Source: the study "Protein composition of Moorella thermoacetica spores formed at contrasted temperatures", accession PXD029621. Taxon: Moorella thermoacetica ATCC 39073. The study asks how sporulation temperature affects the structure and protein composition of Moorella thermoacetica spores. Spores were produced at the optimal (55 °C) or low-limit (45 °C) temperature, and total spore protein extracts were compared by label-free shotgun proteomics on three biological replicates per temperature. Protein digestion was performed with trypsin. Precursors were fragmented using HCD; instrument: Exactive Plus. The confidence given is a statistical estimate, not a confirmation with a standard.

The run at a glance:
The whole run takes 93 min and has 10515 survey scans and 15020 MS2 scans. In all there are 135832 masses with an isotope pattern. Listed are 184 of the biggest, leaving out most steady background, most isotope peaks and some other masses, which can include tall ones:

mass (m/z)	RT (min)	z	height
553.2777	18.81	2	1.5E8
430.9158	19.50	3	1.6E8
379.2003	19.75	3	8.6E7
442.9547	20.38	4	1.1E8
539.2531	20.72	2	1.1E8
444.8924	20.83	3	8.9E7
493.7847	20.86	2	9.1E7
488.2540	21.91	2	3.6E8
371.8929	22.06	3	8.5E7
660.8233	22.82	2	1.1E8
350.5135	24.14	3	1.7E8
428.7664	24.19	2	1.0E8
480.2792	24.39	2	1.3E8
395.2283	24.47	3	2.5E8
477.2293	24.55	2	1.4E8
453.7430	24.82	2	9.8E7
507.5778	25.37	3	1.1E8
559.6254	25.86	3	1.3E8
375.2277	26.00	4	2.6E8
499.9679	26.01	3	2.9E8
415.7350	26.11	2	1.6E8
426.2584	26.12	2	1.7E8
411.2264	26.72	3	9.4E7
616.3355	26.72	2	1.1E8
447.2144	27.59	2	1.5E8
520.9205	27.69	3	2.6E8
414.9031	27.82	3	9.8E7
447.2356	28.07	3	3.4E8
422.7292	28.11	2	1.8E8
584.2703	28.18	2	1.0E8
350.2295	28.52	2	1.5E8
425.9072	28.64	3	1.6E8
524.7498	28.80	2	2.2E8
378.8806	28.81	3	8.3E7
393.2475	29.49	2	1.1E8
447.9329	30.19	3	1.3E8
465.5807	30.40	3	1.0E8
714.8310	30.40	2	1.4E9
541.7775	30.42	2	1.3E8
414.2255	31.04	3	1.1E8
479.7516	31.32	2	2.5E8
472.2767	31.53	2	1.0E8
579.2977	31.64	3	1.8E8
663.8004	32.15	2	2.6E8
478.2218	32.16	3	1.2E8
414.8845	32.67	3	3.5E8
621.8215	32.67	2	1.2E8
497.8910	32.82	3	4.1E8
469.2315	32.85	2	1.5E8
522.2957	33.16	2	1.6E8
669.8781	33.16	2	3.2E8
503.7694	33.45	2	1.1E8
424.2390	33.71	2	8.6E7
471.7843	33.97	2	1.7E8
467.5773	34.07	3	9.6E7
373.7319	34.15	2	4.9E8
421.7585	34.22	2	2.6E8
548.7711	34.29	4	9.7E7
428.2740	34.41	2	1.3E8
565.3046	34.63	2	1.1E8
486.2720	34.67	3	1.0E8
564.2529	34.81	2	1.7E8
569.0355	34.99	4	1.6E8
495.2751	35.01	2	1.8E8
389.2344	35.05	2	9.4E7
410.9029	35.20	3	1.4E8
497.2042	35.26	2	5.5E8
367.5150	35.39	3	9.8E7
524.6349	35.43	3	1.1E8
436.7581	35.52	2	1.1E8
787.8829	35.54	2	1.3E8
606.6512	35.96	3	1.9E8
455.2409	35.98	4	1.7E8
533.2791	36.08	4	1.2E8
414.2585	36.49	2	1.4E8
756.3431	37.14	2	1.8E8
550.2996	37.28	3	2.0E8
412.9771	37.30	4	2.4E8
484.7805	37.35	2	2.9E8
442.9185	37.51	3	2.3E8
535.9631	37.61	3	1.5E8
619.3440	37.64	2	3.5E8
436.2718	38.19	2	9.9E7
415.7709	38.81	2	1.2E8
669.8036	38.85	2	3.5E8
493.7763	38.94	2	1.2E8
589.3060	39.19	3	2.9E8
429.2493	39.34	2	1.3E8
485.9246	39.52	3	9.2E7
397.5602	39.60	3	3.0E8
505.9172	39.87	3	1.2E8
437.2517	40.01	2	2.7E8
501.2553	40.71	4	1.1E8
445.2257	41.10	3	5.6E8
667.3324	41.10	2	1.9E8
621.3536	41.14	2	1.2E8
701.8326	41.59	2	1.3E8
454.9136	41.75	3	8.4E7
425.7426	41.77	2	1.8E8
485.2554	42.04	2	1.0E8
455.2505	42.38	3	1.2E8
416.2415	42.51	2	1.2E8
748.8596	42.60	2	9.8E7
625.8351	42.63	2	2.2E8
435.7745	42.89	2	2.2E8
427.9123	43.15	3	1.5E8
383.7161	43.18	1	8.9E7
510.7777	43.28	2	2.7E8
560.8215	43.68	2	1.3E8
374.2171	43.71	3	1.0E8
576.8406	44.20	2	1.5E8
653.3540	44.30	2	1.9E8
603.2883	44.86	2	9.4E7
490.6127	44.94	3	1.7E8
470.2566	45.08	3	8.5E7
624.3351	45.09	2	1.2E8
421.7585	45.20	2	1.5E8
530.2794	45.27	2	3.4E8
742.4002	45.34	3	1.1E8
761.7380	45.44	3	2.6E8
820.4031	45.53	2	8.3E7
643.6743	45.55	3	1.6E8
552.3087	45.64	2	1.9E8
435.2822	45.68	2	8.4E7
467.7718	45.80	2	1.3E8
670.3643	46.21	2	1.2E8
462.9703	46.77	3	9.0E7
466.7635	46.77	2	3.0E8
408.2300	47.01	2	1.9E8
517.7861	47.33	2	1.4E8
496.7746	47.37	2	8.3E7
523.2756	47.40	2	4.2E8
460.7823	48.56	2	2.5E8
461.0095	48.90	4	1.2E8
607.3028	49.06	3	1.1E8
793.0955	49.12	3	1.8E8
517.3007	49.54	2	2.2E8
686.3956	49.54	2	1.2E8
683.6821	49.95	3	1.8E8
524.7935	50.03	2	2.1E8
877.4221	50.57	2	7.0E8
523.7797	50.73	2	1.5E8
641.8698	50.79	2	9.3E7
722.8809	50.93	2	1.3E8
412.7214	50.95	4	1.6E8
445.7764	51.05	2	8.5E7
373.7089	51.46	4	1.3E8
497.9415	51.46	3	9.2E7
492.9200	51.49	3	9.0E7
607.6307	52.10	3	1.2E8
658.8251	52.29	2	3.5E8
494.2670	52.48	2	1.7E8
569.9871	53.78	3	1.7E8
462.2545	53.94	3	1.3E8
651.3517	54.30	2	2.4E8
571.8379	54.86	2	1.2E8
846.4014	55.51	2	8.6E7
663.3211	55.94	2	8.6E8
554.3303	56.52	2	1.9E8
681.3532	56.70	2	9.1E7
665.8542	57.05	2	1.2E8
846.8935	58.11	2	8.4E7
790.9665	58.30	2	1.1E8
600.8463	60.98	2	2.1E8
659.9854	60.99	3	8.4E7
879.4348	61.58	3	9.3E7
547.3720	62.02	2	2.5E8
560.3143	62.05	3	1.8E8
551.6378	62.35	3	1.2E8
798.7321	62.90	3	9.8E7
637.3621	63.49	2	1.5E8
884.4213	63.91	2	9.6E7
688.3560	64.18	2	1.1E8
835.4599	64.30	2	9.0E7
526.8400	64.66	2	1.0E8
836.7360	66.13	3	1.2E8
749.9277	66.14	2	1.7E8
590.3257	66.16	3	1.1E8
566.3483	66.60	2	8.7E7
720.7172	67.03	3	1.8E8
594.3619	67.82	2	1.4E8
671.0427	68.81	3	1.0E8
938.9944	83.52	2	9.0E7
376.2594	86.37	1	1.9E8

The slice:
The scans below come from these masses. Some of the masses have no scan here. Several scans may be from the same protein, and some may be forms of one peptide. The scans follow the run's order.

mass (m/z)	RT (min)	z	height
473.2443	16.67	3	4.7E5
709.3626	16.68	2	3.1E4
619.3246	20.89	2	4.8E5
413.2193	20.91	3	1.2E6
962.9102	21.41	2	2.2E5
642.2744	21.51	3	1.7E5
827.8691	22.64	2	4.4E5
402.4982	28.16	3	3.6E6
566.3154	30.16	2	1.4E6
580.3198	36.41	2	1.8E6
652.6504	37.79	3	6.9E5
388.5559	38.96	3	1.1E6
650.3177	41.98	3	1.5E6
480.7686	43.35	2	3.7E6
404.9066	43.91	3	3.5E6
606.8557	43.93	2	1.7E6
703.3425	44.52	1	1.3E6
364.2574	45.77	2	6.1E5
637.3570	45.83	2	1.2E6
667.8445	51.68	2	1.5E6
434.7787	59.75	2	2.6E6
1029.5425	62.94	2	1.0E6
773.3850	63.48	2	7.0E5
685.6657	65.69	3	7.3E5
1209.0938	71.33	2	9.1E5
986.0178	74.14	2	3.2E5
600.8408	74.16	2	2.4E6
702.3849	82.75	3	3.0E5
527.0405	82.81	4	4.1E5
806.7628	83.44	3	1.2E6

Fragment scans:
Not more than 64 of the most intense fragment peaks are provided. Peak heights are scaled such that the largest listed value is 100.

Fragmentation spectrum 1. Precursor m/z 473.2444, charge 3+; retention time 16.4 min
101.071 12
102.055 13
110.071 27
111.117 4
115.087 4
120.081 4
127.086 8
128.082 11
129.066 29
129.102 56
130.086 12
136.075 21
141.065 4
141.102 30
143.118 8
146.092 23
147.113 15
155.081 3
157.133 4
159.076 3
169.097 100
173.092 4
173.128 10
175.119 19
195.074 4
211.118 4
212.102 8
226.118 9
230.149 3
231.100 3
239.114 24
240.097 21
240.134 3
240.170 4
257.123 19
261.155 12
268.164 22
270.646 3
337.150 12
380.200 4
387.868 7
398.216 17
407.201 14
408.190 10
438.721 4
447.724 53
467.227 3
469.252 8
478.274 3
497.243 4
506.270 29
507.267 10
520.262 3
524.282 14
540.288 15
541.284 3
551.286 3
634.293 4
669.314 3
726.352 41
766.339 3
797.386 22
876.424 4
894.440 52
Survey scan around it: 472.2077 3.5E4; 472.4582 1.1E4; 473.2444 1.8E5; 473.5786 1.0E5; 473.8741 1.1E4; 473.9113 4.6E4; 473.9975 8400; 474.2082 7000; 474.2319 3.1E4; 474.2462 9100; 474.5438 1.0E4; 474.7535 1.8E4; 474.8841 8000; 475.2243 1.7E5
Fragment assignments:
147.11 y1 +K
261.16 y3 +GG
398.22 y4 +H
469.25 y5 +A
540.29 y6 +A
270.65 y6²⁺
726.35 y8 +GE
797.39 y9 +A
894.44 y10 +P
447.72 y10²⁺
257.12 b2 +QQ
524.28 b5 +PAV
129.10 y1-H2O
130.09 y1-NH3
876.42 y10-H2O
438.72 y10-H2O²⁺
239.11 b2-H2O
240.10 b2-NH3
337.15 b3-NH3
407.20 b4-H2O
408.19 b4-NH3
506.27 b5-H2O
101.07 a1
129.07 AG internal
141.10 PA-CO internal
169.10 PA internal
226.12 QP internal
268.16 PAV internal
102.06 immonium E
110.07 immonium H
Match: QQPAVPAGEAAHGGK (0.99)
From: Stage 0 sporulation protein A homolog (Moth_2172, Q2RGH8)

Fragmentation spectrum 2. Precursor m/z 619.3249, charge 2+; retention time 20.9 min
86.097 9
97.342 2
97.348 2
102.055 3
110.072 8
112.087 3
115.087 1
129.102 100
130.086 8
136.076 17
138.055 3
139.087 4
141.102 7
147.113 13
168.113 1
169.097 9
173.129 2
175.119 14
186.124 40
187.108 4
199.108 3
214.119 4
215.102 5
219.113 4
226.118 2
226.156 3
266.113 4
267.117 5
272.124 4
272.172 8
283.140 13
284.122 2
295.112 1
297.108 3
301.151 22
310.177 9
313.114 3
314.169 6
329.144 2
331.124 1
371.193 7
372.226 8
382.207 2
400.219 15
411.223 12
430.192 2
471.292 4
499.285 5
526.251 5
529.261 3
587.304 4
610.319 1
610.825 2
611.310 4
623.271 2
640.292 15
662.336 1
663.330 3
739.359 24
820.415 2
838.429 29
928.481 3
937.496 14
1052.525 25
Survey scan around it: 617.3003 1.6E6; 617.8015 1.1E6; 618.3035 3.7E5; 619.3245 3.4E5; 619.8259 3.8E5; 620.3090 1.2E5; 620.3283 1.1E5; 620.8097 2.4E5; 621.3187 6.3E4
Fragment assignments:
147.11 y1 +K
310.18 y2 +Y
411.22 y3 +T
526.25 y4 +D
640.29 y5 +N
739.36 y6 +V
838.43 y7 +V
937.50 y8 +V
1052.53 y9 +D
186.12 b2 +GK
301.15 b3 +D
400.22 b4 +V
499.29 b5 +V
928.48 b9
129.10 y1-H2O
130.09 y1-NH3
623.27 y5-NH3
820.42 y7-H2O
168.11 b2-H2O
169.10 b2-NH3
283.14 b3-H2O
284.12 b3-NH3
382.21 b4-H2O
372.23 a4
471.29 a5
610.32 precursor-H2O²⁺
187.11 DV-CO internal
214.12 VN internal
215.10 DV internal
313.11 NDT-H2O internal
314.17 DVV internal
329.14 VND internal
331.12 NDT internal
430.19 VNDT internal
136.08 immonium Y
Match: GKDVVVNDTYK (0.99)
From: Cyanuric acid amidohydrolase (Moth_2120, Q2RGM7)

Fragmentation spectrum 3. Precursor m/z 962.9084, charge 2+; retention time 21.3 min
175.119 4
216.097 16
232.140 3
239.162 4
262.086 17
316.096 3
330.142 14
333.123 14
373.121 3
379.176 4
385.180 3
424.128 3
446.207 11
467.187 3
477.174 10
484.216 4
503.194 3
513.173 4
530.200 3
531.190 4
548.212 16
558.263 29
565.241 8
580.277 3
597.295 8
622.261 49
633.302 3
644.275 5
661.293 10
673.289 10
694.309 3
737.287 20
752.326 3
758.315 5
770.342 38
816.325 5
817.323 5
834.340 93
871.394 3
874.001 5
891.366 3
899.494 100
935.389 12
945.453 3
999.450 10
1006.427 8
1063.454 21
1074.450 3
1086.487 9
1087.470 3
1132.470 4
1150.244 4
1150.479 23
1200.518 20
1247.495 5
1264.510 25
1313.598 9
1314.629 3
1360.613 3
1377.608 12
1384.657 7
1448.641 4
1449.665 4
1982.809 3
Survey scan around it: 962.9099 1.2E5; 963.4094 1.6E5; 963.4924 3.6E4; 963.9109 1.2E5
Fragment assignments:
175.12 y1 +R
232.14 y2 +G
379.18 y3 +M[+15.9949]
565.24 y5 +GE
622.26 y6 +G
737.29 y7 +D
834.34 y8 +P
935.39 y9 +T
1006.43 y10 +A
1063.45 y11 +G
1150.48 y12 +S
1264.51 y13 +N
1377.61 y14 +L
1448.64 y15 +A
216.10 b2 +SQ
330.14 b3 +N
477.17 b4 +M[+15.9949]
548.21 b5 +A
661.29 b6 +L
558.26 y6-CH4SO
673.29 y7-CH4SO
770.34 y8-CH4SO
816.33 y8-H2O
817.32 y8-NH3
871.39 y9-CH4SO
999.45 y11-CH4SO
1086.49 y12-CH4SO
1132.47 y12-H2O
1200.52 y13-CH4SO
1247.50 y13-NH3
484.22 b5-CH4SO
530.20 b5-H2O
531.19 b5-NH3
597.30 b6-CH4SO
644.28 b6-NH3
758.32 b7-NH3
1074.45 b11-NH3
633.30 a6
262.09 NM[+15.9949] internal
333.12 NM[+15.9949]A internal
446.21 NM[+15.9949]AL internal
Match: SQNM[+15.9949]ALNSGATPDGGEM[+15.9949]GR (0.99)
From: Cobyric acid synthase (cobQ, Q2RJH7)

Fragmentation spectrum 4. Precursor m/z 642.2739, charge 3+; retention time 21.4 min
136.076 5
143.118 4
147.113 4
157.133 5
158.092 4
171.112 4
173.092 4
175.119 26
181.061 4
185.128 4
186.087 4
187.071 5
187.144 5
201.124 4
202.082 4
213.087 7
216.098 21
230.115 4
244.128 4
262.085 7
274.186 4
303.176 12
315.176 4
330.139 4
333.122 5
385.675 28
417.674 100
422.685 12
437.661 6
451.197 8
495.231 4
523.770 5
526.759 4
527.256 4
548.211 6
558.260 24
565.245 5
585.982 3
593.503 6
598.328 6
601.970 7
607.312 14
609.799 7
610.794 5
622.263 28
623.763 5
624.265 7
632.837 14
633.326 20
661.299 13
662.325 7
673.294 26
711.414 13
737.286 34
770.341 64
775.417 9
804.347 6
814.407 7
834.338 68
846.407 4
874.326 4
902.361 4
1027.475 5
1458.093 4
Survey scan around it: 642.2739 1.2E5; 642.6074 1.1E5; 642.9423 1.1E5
The same neutral mass as scan 3, in a different charge state and at about the same time. Recurring here: scan 3's b3, b5, b6, y1, y5, y6, y7 and y8.
Fragment assignments:
175.12 y1 +R
565.25 y5
622.26 y6 +G
737.29 y7 +D
834.34 y8 +P
417.67 y8²⁺
216.10 b2 +SQ
330.14 b3 +N
548.21 b5 +M[+15.9949]A
661.30 b6 +L
158.09 y1-NH3
315.18 y3-CH4SO
558.26 y6-CH4SO
673.29 y7-CH4SO
770.34 y8-CH4SO
385.68 y8-CH4SO²⁺
623.76 y13-H2O²⁺
902.36 b9-NH3
1027.48 b11-CH4SO
157.13 AL-CO internal
173.09 AT internal
185.13 AL internal
187.07 GE internal
202.08 NS internal
213.09 PD internal
230.12 GAT internal
262.09 NM[+15.9949] internal
333.12 NM[+15.9949]A internal
624.27 y13-H2O²⁺ 13C
Match: SQNM[+15.9949]ALNSGATPDGGEM[+15.9949]GR (0.99)
From: Cobyric acid synthase (cobQ, Q2RJH7)

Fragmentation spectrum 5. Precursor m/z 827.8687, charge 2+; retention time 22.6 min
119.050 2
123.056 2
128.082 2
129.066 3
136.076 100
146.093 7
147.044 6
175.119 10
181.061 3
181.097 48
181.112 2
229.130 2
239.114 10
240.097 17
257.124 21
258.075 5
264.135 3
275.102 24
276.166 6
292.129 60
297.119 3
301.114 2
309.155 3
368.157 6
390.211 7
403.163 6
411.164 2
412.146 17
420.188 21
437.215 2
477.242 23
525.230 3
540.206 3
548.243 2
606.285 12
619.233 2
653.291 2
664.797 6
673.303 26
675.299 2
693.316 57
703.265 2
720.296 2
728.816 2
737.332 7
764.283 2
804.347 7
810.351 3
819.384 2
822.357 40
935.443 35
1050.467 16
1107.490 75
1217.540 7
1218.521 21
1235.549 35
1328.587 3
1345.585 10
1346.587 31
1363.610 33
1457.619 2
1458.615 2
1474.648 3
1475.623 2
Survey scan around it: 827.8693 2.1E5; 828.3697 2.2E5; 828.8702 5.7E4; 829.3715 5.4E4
Fragment assignments:
175.12 y1 +R
276.17 y2 +T
390.21 y3 +N
477.24 y4 +S
606.29 y5 +E
693.32 y6 +S
822.36 y7 +E
935.44 y8 +L
1050.47 y9 +D
1107.49 y10 +G
1235.55 y11 +Q
1363.61 y12 +Q
292.13 b2 +YQ
420.19 b3 +Q
548.24 b4 +Q
720.30 b6 +GD
675.30 y6-H2O
804.35 y7-H2O
1217.54 y11-H2O
1218.52 y11-NH3
1345.59 y12-H2O
1346.59 y12-NH3
673.30 y12-H2O²⁺
1474.65 y13-NH3
737.33 y13-H2O²⁺
275.10 b2-NH3
403.16 b3-NH3
703.27 b6-NH3
264.14 a2
229.13 QQ-CO internal
257.12 QQ internal
301.11 QGD internal
136.08 immonium Y
Match: YQQQGDLESESNTR (0.99)
From: CRISPR-associated helicase, Cas3 family (Moth_1729, Q2RHQ9)

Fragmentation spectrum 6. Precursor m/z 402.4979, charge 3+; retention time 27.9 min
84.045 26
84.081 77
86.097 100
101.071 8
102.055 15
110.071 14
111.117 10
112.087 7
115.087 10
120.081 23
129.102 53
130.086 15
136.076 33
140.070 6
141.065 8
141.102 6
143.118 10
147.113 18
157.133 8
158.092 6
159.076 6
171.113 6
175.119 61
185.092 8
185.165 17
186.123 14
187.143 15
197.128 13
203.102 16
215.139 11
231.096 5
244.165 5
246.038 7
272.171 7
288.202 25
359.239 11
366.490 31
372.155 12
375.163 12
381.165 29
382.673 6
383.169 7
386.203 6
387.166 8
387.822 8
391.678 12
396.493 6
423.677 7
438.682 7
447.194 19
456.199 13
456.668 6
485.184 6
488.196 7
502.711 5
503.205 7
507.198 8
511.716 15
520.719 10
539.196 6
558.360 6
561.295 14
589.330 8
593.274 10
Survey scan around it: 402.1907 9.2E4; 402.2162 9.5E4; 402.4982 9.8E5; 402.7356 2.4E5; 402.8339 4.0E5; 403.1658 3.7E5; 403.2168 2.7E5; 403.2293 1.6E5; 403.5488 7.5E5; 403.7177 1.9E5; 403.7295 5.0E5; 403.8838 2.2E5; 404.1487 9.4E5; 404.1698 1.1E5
Fragment assignments: nothing assigned
Match: unidentified

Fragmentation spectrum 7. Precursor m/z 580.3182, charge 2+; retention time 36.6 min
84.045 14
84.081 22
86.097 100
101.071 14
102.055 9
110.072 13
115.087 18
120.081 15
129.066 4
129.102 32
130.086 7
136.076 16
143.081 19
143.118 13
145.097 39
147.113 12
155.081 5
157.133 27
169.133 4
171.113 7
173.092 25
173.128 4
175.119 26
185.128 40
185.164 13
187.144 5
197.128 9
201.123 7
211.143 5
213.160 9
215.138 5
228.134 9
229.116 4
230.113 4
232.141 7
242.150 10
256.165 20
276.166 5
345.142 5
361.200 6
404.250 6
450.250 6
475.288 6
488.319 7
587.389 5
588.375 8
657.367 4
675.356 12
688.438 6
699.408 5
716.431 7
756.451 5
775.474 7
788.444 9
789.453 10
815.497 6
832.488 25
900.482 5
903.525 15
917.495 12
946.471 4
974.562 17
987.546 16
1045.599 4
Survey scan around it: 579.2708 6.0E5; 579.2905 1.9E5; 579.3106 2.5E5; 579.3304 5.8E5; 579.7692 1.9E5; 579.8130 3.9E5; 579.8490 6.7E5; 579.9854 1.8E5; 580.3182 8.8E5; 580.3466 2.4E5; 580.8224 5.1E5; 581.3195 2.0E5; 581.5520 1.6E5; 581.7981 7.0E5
Fragment assignments:
147.11 y1 +K
404.25 y4 +SGL
475.29 y5 +A
588.38 y6 +L
716.43 y7 +Q
815.50 y8 +V
987.55 y10 +GD
173.09 b2 +TA
230.11 b3 +G
345.14 b4 +D
129.10 y1-H2O
130.09 y1-NH3
699.41 y7-NH3
155.08 b2-H2O
145.10 a2
84.05 immonium Q-NH3
84.08 immonium K-NH3
86.10 immonium L/I
101.07 immonium Q
Match: TAGDVQLASGLK (0.99)
From: CRISPR-associated helicase, Cas3 family (Moth_1729, Q2RHQ9)
Probably mixed in: LAAAGSTVLVTR (2+, m/z 579.85): y1 175.12, b2 185.13, b3 256.17, y2 276.17, y4 488.32, y5 587.39, y6 688.44, y8 832.49, y9 903.53, y10 974.56, y11 1045.60

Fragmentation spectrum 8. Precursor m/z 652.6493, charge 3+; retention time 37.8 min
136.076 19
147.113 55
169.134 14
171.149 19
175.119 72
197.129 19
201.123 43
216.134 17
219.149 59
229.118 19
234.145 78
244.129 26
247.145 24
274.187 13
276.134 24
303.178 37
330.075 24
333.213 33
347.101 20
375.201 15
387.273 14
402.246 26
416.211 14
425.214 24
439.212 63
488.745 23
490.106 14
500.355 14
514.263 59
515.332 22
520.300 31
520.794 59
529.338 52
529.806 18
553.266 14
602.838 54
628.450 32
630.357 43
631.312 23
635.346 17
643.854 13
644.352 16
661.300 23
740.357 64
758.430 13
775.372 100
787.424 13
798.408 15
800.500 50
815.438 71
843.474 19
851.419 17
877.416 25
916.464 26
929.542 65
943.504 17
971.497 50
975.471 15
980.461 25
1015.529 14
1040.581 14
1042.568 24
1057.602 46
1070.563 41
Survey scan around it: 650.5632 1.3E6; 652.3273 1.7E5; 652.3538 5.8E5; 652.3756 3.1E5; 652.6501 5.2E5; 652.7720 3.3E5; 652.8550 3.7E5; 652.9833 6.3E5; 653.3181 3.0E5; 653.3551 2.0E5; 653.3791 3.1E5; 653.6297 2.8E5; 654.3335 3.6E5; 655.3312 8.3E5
Fragment assignments:
147.11 y1 +K
635.35 y5
851.42 y7 +TD
980.46 y8 +E
514.26 b4
740.36 b6 +PE
877.42 b7 +H
439.21 b7²⁺
488.75 b8²⁺ +V
553.27 b9²⁺ +E
661.30 b11²⁺ +TD
787.42 y7-CH4SO
916.46 y8-CH4SO
1015.53 y9-CH4SO
Match: EIRDPEHVETDVEM[+15.9949]IK (0.99)
From: Cobyric acid synthase (cobQ, Q2RJH7)
Probably mixed in: VFQEGDKLIVR (2+, m/z 652.37): y1 175.12, b2 247.15, y2 274.19, b3 375.20, y3 387.27, y4 500.36, y5 628.45, y7 800.50, y8 929.54, y9 1057.60

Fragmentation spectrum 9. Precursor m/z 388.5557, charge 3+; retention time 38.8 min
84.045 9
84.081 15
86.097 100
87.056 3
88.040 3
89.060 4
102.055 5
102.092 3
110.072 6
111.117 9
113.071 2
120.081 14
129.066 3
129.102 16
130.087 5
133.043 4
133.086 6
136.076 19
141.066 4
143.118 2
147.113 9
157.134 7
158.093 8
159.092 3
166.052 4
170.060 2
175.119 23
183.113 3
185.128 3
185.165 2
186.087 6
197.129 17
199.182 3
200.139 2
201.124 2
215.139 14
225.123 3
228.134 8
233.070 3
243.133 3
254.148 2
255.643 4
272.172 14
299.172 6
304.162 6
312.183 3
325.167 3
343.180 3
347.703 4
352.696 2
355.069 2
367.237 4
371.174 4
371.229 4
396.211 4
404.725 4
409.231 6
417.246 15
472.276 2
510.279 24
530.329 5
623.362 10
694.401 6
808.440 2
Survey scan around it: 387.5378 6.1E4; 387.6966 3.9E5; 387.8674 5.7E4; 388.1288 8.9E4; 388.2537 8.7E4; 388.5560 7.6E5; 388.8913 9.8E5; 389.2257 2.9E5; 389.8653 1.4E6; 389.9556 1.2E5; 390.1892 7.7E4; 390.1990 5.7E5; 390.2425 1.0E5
Fragment assignments:
175.12 y1 +R
272.17 y2 +P
409.23 y3 +H
510.28 y4 +T
255.64 y4²⁺
623.36 y5 +I
312.18 y5²⁺
694.40 y6 +A
347.70 y6²⁺
808.44 y7 +N
404.73 y7²⁺
243.13 b2 +EL
158.09 y1-NH3
396.21 y7-NH3²⁺
225.12 b2-H2O
102.06 a1
215.14 a2
157.13 AI-CO internal
185.13 AI internal
186.09 NA internal
200.14 LN-CO internal
228.13 LN internal
299.17 LNA internal
84.05 immonium E-H2O
86.10 immonium L/I
87.06 immonium N
110.07 immonium H
Match: ELLNAITHPR (0.99)
From: Dephospho-CoA kinase (coaE, Q2RHF1)

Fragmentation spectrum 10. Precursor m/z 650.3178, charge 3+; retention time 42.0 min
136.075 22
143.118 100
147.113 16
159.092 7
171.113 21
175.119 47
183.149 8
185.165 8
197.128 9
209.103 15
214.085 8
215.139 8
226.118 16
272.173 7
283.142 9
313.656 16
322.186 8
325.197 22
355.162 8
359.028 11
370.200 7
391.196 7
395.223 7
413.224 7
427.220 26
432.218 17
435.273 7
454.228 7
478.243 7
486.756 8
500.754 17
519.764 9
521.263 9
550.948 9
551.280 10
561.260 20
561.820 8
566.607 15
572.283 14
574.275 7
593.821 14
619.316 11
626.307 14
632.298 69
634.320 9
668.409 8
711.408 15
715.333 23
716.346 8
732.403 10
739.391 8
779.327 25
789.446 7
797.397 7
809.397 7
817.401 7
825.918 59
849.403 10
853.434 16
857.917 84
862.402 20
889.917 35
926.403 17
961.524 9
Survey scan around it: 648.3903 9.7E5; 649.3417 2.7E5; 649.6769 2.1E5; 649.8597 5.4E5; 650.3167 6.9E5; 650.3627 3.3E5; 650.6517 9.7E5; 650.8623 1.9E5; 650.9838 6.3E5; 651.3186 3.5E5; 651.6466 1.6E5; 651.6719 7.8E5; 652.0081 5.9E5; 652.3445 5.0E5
Fragment assignments:
175.12 y1 +R
432.22 y3 +QE
561.26 y4 +E
632.30 y5 +A
779.33 y6 +M[+15.9949]
926.40 y7 +F
889.92 y15²⁺
171.11 b2 +GL
715.33 y6-CH4SO
862.40 y7-CH4SO
857.92 y15-CH4SO²⁺
143.12 a2
325.20 PAR internal
626.31 PARPGM[+15.9949] internal
Match: GLPARPGM[+15.9949]LNFM[+15.9949]AEQER (0.98)
From: Cobyric acid synthase (cobQ, Q2RJH7)

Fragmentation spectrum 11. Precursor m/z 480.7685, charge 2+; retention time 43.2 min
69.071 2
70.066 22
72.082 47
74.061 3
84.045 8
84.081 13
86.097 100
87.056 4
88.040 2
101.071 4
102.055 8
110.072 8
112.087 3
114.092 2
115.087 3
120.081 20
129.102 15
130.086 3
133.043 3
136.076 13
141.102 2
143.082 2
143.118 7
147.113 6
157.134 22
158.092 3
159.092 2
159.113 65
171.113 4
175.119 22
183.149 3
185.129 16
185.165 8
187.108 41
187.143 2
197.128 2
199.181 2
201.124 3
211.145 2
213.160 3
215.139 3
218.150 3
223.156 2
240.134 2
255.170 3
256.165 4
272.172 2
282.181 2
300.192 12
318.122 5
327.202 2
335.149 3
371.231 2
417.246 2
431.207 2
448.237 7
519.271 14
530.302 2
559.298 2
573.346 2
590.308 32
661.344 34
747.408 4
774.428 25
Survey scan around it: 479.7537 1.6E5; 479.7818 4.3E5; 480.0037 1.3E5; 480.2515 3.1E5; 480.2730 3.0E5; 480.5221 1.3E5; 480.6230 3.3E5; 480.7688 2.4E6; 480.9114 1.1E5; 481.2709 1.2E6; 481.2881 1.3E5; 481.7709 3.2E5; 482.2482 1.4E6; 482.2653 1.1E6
Fragment assignments:
175.12 y1 +R
335.15 y2 +C[+57.0215]
448.24 y3 +L
519.27 y4 +A
590.31 y5 +A
661.34 y6 +A
774.43 y7 +L
187.11 b2 +SV
300.19 b3 +L
371.23 b4 +A
158.09 y1-NH3
318.12 y2-NH3
431.21 y3-NH3
282.18 b3-H2O
159.11 a2
115.09 AA-CO internal
143.08 AA internal
157.13 LA-CO internal
185.13 LA internal
185.17 VL-CO internal
213.16 VL internal
256.17 LAA internal
327.20 LAAA internal
72.08 immonium V
86.10 immonium L/I
112.09 immonium R-NH3
133.04 immonium C(cam)
Match: SVLAAALC[+57.0215]R (0.99)
From: Cobyric acid synthase (cobQ, Q2RJH7)

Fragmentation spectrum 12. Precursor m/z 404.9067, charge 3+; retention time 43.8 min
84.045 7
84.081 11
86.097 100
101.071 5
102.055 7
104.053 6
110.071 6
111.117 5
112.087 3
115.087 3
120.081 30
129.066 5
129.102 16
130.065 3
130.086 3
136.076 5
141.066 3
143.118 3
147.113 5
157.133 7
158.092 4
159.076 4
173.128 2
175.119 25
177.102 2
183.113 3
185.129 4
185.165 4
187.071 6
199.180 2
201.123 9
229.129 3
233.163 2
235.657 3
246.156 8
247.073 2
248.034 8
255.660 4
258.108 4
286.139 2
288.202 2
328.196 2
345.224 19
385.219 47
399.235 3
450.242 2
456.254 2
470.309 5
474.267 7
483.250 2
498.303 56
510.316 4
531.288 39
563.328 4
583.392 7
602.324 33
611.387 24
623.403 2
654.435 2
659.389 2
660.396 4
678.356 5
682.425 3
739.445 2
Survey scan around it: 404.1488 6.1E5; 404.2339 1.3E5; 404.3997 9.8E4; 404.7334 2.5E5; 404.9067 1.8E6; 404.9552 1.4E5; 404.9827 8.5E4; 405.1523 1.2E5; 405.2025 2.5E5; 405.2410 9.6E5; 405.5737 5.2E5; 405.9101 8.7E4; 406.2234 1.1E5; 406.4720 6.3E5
Fragment assignments:
175.12 y1 +R
246.16 y2 +A
345.22 y3 +V
474.27 y4 +E
531.29 y5 +G
602.32 y6 +A
385.22 b3 +RLD
498.30 b4 +I
611.39 b5 +L
682.43 b6 +A
739.45 b7 +G
158.09 y1-NH3
229.13 y2-NH3
328.20 y3-NH3
456.25 y4-H2O
470.31 a4
583.39 a5
399.24 precursor-NH3³⁺
101.07 AG-CO internal
129.07 AG internal
157.13 LA-CO internal
159.08 GE-CO internal
185.13 LA internal
187.07 GE internal
258.11 AGE internal
286.14 GEV internal
84.05 immonium E-H2O
86.10 immonium L/I
102.06 immonium E
112.09 immonium R-NH3
Match: RLDILAGEVAR (0.99)
From: Cobyric acid synthase (cobQ, Q2RJH7)

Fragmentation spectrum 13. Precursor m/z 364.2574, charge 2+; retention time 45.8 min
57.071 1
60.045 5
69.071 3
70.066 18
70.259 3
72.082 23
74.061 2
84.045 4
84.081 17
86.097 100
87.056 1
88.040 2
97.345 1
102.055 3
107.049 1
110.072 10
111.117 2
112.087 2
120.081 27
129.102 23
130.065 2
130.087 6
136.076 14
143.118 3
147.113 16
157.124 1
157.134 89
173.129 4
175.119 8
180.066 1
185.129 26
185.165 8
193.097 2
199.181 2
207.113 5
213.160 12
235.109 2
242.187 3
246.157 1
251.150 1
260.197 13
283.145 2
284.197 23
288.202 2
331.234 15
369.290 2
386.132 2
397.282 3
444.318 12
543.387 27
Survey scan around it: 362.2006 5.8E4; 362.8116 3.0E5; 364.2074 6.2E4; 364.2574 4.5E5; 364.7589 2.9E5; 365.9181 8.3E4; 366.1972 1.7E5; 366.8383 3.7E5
Fragment assignments:
147.11 y1 +K
260.20 y2 +L
331.23 y3 +A
444.32 y4 +L
543.39 y5 +V
185.13 b2 +AI
284.20 b3 +V
397.28 b4 +L
129.10 y1-H2O
130.09 y1-NH3
242.19 y2-H2O
157.13 a2
185.17 IV-CO internal
213.16 IV internal
72.08 immonium V
84.08 immonium K-NH3
86.10 immonium L/I
Match: AIVLALK (0.99)
From: DNA replication and repair protein RecF (recF, Q2RMJ4)

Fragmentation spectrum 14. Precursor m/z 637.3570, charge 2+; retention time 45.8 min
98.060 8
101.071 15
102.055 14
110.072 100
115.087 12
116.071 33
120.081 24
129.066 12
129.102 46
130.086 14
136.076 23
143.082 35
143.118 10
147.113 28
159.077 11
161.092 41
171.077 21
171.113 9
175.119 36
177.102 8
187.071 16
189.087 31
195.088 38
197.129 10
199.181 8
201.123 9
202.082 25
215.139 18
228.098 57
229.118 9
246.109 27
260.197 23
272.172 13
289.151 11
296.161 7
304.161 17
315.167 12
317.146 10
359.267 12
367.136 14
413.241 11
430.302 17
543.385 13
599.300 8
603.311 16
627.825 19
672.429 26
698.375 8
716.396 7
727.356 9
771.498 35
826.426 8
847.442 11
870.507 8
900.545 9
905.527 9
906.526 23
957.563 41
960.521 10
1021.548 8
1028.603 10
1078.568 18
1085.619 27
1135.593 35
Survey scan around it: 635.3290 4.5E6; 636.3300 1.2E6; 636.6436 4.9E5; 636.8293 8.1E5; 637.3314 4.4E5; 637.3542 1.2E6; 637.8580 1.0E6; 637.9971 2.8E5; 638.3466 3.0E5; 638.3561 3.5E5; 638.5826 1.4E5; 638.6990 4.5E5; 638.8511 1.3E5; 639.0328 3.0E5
Fragment assignments:
147.11 y1 +K
260.20 y2 +I
359.27 y3 +V
430.30 y4 +A
543.39 y5 +I
672.43 y6 +E
771.50 y7 +V
900.55 y8 +E
957.56 y9 +G
1028.60 y10 +A
1085.62 y11 +G
189.09 b2 +ST
246.11 b3 +G
317.15 b4 +A
129.10 y1-H2O
130.09 y1-NH3
171.08 b2-H2O
228.10 b3-H2O
161.09 a2
289.15 a4
413.24 VEIA internal
102.06 immonium E
Match: STGAGEVEIAVIK (0.90)
From: Cobyric acid synthase (cobQ, Q2RJH7)

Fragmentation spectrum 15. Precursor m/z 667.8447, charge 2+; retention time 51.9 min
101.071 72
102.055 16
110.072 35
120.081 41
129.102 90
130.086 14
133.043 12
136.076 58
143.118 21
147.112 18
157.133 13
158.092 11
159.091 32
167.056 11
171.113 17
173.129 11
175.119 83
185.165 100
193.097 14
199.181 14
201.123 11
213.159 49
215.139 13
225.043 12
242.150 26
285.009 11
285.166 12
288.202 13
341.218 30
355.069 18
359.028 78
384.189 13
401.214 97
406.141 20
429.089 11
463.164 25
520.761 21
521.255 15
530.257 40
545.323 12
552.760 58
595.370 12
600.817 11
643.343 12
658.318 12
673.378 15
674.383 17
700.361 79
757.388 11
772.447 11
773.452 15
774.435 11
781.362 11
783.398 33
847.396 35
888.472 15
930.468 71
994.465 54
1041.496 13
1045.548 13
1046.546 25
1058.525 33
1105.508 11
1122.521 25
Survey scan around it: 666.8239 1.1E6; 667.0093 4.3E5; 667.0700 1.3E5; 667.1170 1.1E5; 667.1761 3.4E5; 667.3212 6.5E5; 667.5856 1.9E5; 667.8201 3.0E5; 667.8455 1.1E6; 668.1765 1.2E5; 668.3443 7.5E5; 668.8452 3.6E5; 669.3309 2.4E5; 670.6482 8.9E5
Fragment assignments:
175.12 y1 +R
401.21 y3 +PE
530.26 y4 +E
643.34 y5 +L
700.36 y6 +G
847.40 y7 +M[+15.9949]
994.47 y8 +F
1122.52 y9 +Q
213.16 b2 +VL
341.22 b3 +Q
158.09 y1-NH3
384.19 y3-NH3
783.40 y7-CH4SO
930.47 y8-CH4SO
1058.53 y9-CH4SO
552.76 y9-H2O²⁺
185.17 a2
143.12 GL-CO internal
171.11 GL internal
242.15 LQ internal
101.07 immonium Q
102.06 immonium E
120.08 immonium F
Match: VLQFM[+15.9949]GLEPER (0.99)
From: Methyl-viologen-reducing hydrogenase, delta subunit (MOTE_12190, A0A1J5NL76, Neomoorella thermoacetica)

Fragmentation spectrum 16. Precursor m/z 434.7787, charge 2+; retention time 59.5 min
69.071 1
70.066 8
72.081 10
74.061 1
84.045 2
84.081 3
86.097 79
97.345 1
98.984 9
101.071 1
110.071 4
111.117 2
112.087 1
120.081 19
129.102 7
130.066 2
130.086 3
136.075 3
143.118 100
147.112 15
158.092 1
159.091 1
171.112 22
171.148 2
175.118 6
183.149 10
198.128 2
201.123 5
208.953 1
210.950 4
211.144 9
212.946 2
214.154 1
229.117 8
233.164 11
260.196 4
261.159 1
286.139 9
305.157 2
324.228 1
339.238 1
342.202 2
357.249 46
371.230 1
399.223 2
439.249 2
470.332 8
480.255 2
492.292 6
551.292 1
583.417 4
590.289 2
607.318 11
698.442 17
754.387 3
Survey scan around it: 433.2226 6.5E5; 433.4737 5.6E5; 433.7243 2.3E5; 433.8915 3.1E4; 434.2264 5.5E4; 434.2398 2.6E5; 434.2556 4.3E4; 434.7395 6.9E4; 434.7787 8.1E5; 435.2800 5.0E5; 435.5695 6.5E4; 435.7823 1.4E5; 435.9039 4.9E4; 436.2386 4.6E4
Fragment assignments:
147.11 y1 +K
260.20 y2 +I
357.25 y3 +P
470.33 y4 +L
583.42 y5 +L
698.44 y6 +D
171.11 b2 +GL
286.14 b3 +D
399.22 b4 +L
129.10 y1-H2O
130.09 y1-NH3
339.24 y3-H2O
143.12 a2
371.23 a4
183.15 LP-CO internal
201.12 LD-CO internal
211.14 LP internal
229.12 LD internal
324.23 LLP internal
342.20 LDL internal
70.07 immonium P
84.08 immonium K-NH3
86.10 immonium L/I
Match: GLDLLPIK (0.99)
From: Cobyric acid synthase (cobQ, Q2RJH7)

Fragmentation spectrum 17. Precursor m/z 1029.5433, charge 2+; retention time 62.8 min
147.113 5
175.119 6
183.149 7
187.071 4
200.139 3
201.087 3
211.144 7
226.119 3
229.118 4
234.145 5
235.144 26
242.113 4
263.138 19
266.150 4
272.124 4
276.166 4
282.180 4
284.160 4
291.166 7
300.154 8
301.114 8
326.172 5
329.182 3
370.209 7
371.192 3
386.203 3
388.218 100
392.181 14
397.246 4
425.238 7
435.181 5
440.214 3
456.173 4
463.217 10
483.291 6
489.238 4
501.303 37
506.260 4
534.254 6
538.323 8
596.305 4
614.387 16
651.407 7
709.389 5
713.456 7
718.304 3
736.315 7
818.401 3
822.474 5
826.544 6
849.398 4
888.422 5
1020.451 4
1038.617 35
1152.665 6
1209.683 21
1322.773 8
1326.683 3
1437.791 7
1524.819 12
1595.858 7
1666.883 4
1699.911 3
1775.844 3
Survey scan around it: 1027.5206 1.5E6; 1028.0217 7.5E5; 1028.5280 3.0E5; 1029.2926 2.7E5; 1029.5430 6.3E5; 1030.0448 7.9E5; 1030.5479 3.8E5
Fragment assignments:
147.11 y1 +K
234.15 y2 +S
291.17 y3 +G
388.22 y4 +P
501.30 y5 +L
614.39 y6 +I
713.46 y7 +V
826.54 y8 +L
1038.62 y10 +PD
1152.67 y11 +N
1209.68 y12 +G
1322.77 y13 +L
1437.79 y14 +D
1524.82 y15 +S
1595.86 y16 +A
1666.88 y17 +A
263.14 b2 +YV
392.18 b3 +E
463.22 b4 +A
534.25 b5 +A
736.32 b7 +SD
849.40 b8 +L
370.21 y4-H2O
371.19 y4-NH3
483.29 y5-H2O
718.30 b7-H2O
235.14 a2
506.26 a5
183.15 LP-CO internal
201.09 EA internal
211.14 LP internal
229.12 VE internal
242.11 PGS internal
272.12 EAA internal
300.15 VEA internal
326.17 PDL internal
425.24 PDLV internal
440.21 NPDL internal
538.32 PDLVI internal
651.41 PDLVIL internal
Match: YVEAASDLGNPDLVILPGSK (0.99)
From: Cobyric acid synthase (cobQ, Q2RJH7)

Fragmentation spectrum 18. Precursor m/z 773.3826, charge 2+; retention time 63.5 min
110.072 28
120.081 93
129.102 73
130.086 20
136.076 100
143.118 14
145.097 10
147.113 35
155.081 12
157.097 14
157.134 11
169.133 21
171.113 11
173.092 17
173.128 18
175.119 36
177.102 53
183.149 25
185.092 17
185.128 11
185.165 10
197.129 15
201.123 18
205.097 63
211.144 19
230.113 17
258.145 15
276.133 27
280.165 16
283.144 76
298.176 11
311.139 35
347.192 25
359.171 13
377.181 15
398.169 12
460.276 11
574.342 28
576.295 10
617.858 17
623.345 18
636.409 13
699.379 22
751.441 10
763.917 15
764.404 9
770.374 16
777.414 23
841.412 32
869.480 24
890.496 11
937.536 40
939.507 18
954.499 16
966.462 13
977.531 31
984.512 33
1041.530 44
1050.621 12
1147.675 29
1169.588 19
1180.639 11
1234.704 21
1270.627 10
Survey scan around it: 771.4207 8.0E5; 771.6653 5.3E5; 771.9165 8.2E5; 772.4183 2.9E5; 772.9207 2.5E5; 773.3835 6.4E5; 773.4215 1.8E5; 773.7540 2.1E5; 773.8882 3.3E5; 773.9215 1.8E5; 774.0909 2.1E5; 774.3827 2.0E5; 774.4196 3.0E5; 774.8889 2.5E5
Fragment assignments:
147.11 y1 +K
347.19 y3 +AE
460.28 y4 +L
623.35 y5 +Y
770.37 y6 +M[+15.9949]
841.41 y7 +A
954.50 y8 +L
1041.53 y9 +S
1169.59 y10 +Q
205.10 b2 +GF
276.13 b3 +A
377.18 b4 +T
129.10 y1-H2O
130.09 y1-NH3
258.15 y2-H2O
777.41 y7-CH4SO
890.50 y8-CH4SO
977.53 y9-CH4SO
576.30 y10-H2O²⁺
359.17 b4-H2O
177.10 a2
145.10 AT-CO internal
155.08 AT-H2O internal
157.13 LA-CO internal
173.09 AT internal
173.13 SL-CO internal
185.13 LA internal
201.12 SL internal
230.11 TQ internal
120.08 immonium F
136.08 immonium Y
Match: GFATQSLAM[+15.9949]YLAEK (0.99)
From: Cyanuric acid amidohydrolase (Moth_2120, Q2RGM7)
Probably mixed in: GLYHVLQGAISPVDGIGPEQLR (3+, m/z 773.75): b2 171.11, y1 175.12, y6 699.38, y8 869.48, b9 939.51, y9 984.51, y11 1180.64

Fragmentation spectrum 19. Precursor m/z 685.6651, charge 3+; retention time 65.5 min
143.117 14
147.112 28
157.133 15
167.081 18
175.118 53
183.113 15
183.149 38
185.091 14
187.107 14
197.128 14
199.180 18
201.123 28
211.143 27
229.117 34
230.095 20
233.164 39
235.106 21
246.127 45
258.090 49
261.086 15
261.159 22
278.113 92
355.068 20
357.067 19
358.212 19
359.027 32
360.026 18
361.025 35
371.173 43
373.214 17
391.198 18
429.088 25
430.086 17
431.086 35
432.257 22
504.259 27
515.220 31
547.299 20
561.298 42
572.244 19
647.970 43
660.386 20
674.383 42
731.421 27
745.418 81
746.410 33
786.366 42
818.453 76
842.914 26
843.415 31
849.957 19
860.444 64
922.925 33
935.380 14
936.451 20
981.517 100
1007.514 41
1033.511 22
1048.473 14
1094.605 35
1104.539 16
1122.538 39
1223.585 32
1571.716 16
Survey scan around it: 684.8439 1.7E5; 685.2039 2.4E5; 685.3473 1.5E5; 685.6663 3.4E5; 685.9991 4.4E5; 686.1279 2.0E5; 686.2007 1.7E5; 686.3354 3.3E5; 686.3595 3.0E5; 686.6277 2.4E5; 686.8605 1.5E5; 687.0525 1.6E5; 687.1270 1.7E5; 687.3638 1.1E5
Fragment assignments:
147.11 y1 +K
432.26 y3 +RE
561.30 y4 +E
674.38 y5 +L
745.42 y6 +A
373.21 y6²⁺
860.44 y7 +D
1007.51 y8 +F
504.26 y8²⁺
1122.54 y9 +D
1223.59 y10 +T
1571.72 y13 +SNF
786.37 y13²⁺
842.91 y14²⁺ +I
922.93 y15²⁺ +C[+57.0215]
647.97 y16³⁺ +P
211.14 b2 +LP
371.17 b3 +C[+57.0215]
1048.47 b9
843.42 y7-NH3
183.15 a2
572.24 PC[+57.0215]ISN internal
Match: LPC[+57.0215]ISNFTDFDALEREK (0.99)
From: Cobyric acid synthase (cobQ, Q2RJH7)

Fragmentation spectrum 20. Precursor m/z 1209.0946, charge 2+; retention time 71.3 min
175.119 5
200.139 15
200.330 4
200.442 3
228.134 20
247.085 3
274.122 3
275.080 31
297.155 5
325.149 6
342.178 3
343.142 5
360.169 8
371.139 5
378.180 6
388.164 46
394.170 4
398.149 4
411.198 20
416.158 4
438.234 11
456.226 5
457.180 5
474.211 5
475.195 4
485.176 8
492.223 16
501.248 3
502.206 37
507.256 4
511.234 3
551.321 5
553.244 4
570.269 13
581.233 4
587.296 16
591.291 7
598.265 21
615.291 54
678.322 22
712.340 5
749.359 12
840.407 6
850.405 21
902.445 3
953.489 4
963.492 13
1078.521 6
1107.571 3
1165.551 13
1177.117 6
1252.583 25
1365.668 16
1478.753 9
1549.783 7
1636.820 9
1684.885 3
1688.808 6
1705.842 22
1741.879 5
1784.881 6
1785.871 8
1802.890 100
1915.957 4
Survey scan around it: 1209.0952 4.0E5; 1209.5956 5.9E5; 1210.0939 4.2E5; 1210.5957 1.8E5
Fragment assignments: nothing assigned
Match: no confident match

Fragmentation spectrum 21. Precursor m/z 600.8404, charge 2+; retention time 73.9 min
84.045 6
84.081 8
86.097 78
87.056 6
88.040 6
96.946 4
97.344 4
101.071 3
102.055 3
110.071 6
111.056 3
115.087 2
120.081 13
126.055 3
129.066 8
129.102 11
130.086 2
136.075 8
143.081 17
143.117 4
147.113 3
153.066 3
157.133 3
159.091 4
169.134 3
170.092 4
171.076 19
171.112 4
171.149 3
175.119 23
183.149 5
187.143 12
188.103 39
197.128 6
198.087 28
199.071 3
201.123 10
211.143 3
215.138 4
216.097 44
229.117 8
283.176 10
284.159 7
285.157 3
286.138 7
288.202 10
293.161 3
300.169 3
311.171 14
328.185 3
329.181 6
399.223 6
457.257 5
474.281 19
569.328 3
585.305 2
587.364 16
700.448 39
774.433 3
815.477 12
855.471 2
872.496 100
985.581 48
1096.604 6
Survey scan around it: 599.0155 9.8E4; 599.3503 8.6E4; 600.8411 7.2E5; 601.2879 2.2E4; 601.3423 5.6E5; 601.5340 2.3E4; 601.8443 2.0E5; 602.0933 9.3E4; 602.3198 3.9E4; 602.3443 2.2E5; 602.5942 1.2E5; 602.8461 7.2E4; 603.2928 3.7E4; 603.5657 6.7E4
Fragment assignments:
175.12 y1 +R
288.20 y2 +L
474.28 y3 +W
587.36 y4 +L
700.45 y5 +L
815.48 y6 +D
872.50 y7 +G
985.58 y8 +I
216.10 b2 +NT
329.18 b3 +I
457.26 y3-NH3
855.47 y7-NH3
198.09 b2-H2O
199.07 b2-NH3
311.17 b3-H2O
87.06 a1
188.10 a2
143.12 IG-CO internal
171.11 IG internal
187.14 TI-CO internal
197.13 TI-H2O internal
201.12 DL-CO internal
215.14 TI internal
229.12 DL internal
286.14 IGD internal
300.17 LW internal
399.22 IGDL internal
86.10 immonium L/I
88.04 immonium D
159.09 immonium W
Match: NTIGDLLWLR (0.99)
From: Cobyric acid synthase (cobQ, Q2RJH7)

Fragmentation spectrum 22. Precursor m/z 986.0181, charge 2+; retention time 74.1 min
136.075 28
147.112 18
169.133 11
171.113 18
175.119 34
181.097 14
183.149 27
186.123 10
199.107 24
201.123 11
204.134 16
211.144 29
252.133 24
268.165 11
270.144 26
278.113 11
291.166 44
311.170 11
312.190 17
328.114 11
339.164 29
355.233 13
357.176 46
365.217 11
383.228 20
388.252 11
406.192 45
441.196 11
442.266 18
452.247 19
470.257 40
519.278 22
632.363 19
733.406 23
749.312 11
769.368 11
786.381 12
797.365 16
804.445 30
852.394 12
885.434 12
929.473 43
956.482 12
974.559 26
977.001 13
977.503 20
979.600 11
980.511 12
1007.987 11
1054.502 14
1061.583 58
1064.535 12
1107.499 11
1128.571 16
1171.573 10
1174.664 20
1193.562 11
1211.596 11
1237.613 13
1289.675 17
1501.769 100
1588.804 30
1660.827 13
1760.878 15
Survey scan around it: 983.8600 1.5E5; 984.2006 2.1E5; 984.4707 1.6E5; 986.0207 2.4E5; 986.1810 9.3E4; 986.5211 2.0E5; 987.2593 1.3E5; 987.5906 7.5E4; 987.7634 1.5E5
Fragment assignments:
147.11 y1 +K
204.13 y2 +G
291.17 y3 +S
406.19 y4 +D
519.28 y5 +I
632.36 y6 +L
733.41 y7 +T
804.45 y8 +A
1061.58 y11 +SGL
1174.66 y12 +I
1501.77 y15 +PDD
1588.80 y16 +S
1760.88 y18 +TA
929.47 y19²⁺ +P
211.14 b2 +IP
312.19 b3 +T
383.23 b4 +A
470.26 b5 +S
797.37 b8 +PDD
1054.50 b11 +ISG
186.12 y2-H2O
365.22 b4-H2O
452.25 b5-H2O
183.15 a2
355.23 a4
442.27 a5
769.37 a8
977.00 precursor-H2O²⁺
977.50 precursor-NH3²⁺
171.11 GL internal
181.10 PT-H2O internal
199.11 PT internal
201.12 IS internal
252.13 PTA-H2O internal
270.14 PTA internal
328.11 PDD internal
357.18 PTAS internal
441.20 PDDI internal
Match: IPTASPDDISGLATLIDSGK (0.99)
From: Cyanuric acid amidohydrolase (Moth_2120, Q2RGM7)

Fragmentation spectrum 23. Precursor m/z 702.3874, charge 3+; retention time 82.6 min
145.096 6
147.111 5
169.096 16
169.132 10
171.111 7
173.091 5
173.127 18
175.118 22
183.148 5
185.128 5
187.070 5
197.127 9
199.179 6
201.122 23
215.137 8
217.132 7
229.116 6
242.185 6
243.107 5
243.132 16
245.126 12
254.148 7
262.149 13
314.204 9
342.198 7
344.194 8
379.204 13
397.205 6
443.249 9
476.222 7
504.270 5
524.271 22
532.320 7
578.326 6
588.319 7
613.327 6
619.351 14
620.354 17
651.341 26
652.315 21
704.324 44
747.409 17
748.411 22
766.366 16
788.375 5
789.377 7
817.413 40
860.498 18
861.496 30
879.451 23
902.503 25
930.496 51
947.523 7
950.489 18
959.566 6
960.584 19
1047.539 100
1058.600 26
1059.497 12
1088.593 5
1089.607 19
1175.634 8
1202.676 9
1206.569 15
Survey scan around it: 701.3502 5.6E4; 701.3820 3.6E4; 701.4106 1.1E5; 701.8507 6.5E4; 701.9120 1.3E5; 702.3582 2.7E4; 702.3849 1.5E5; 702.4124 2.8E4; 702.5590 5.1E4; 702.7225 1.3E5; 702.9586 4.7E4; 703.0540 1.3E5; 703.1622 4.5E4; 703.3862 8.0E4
Fragment assignments:
175.12 y1 +R
262.15 y2 +S
504.27 y4 +LE
651.34 y5 +F
766.37 y6 +D
879.45 y7 +L
950.49 y8 +A
1047.54 y9 +P
524.27 y9²⁺
1175.63 y10 +K
588.32 y10²⁺
476.22 b4
704.32 b6 +LD
817.41 b7 +L
930.50 b8 +L
1058.60 b9 +K
578.33 b10²⁺ +P
245.13 y2-NH3
902.50 a8
169.10 PA internal
185.13 AL internal
215.14 LE-CO internal
229.12 DL internal
242.19 LK internal
243.13 LE internal
342.20 LDL internal
397.21 PALD internal
Match: FRGDLDLLKPALDFLESR (0.99)
From: Cobyric acid synthase (cobQ, Q2RJH7)
Probably mixed in: SLLEVLQSPLFR (2+, m/z 701.41): b2 201.12, b3 314.20, b4 443.25, y4 532.32, y5 619.35, y6 747.41, y8 959.57

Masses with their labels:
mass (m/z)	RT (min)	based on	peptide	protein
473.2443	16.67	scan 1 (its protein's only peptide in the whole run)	QQPAVPAGEAAHGGK	Stage 0 sporulation protein A homolog (Q2RGH8) (rests on one peptide)
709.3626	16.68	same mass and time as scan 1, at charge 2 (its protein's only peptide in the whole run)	QQPAVPAGEAAHGGK	Stage 0 sporulation protein A homolog (Q2RGH8) (rests on one peptide)
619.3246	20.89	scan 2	GKDVVVNDTYK	Moth_2120
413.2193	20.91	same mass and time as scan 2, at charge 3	GKDVVVNDTYK	Moth_2120
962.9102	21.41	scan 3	SQNM[+15.9949]ALNSGATPDGGEM[+15.9949]GR	cobQ
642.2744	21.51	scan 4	SQNM[+15.9949]ALNSGATPDGGEM[+15.9949]GR	cobQ
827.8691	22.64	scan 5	YQQQGDLESESNTR	CRISPR-associated helicase, Cas3 family (Q2RHQ9)
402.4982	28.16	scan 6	unknown	-
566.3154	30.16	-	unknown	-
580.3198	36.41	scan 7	TAGDVQLASGLK	CRISPR-associated helicase, Cas3 family (Q2RHQ9)
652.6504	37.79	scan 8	EIRDPEHVETDVEM[+15.9949]IK	cobQ
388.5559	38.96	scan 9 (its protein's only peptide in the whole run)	ELLNAITHPR	coaE (rests on one peptide)
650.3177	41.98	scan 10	GLPARPGM[+15.9949]LNFM[+15.9949]AEQER	cobQ
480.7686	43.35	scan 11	SVLAAALC[+57.0215]R	cobQ
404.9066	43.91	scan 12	RLDILAGEVAR	cobQ
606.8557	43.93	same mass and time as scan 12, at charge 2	RLDILAGEVAR	cobQ
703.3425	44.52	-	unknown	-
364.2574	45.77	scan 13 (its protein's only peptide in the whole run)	AIVLALK	recF (rests on one peptide)
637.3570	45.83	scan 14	STGAGEVEIAVIK	cobQ
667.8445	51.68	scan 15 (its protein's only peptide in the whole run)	VLQFM[+15.9949]GLEPER	Methyl-viologen-reducing hydrogenase, delta subunit (A0A1J5NL76) (rests on one peptide)
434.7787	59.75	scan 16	GLDLLPIK	cobQ
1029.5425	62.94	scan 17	YVEAASDLGNPDLVILPGSK	cobQ
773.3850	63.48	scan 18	GFATQSLAM[+15.9949]YLAEK	Moth_2120
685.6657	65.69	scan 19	LPC[+57.0215]ISNFTDFDALEREK	cobQ
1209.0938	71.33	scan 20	unknown	-
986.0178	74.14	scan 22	IPTASPDDISGLATLIDSGK	Moth_2120
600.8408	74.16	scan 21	NTIGDLLWLR	cobQ
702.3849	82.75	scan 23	FRGDLDLLKPALDFLESR	cobQ
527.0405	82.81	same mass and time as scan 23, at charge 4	FRGDLDLLKPALDFLESR	cobQ
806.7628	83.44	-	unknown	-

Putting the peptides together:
- Scans 2, 18 and 22: 3 peptides of Cyanuric acid amidohydrolase (Moth_2120, Q2RGM7). These scans cover residues 9-28, 53-66 and 177-187 of its 367 residues.
- Scans 3, 4, 8, 10, 11, 12, 14, 16, 17, 19, 21 and 23: 11 peptides of Cobyric acid synthase (cobQ, Q2RJH7). These scans cover residues 17-25, 39-57, 199-216, 248-277, 283-312, 343-366 and 466-493 of its 517 residues.
- Scans 5 and 7: 2 peptides of CRISPR-associated helicase, Cas3 family (Moth_1729, Q2RHQ9). These scans cover residues 361-374 and 661-672 of its 917 residues.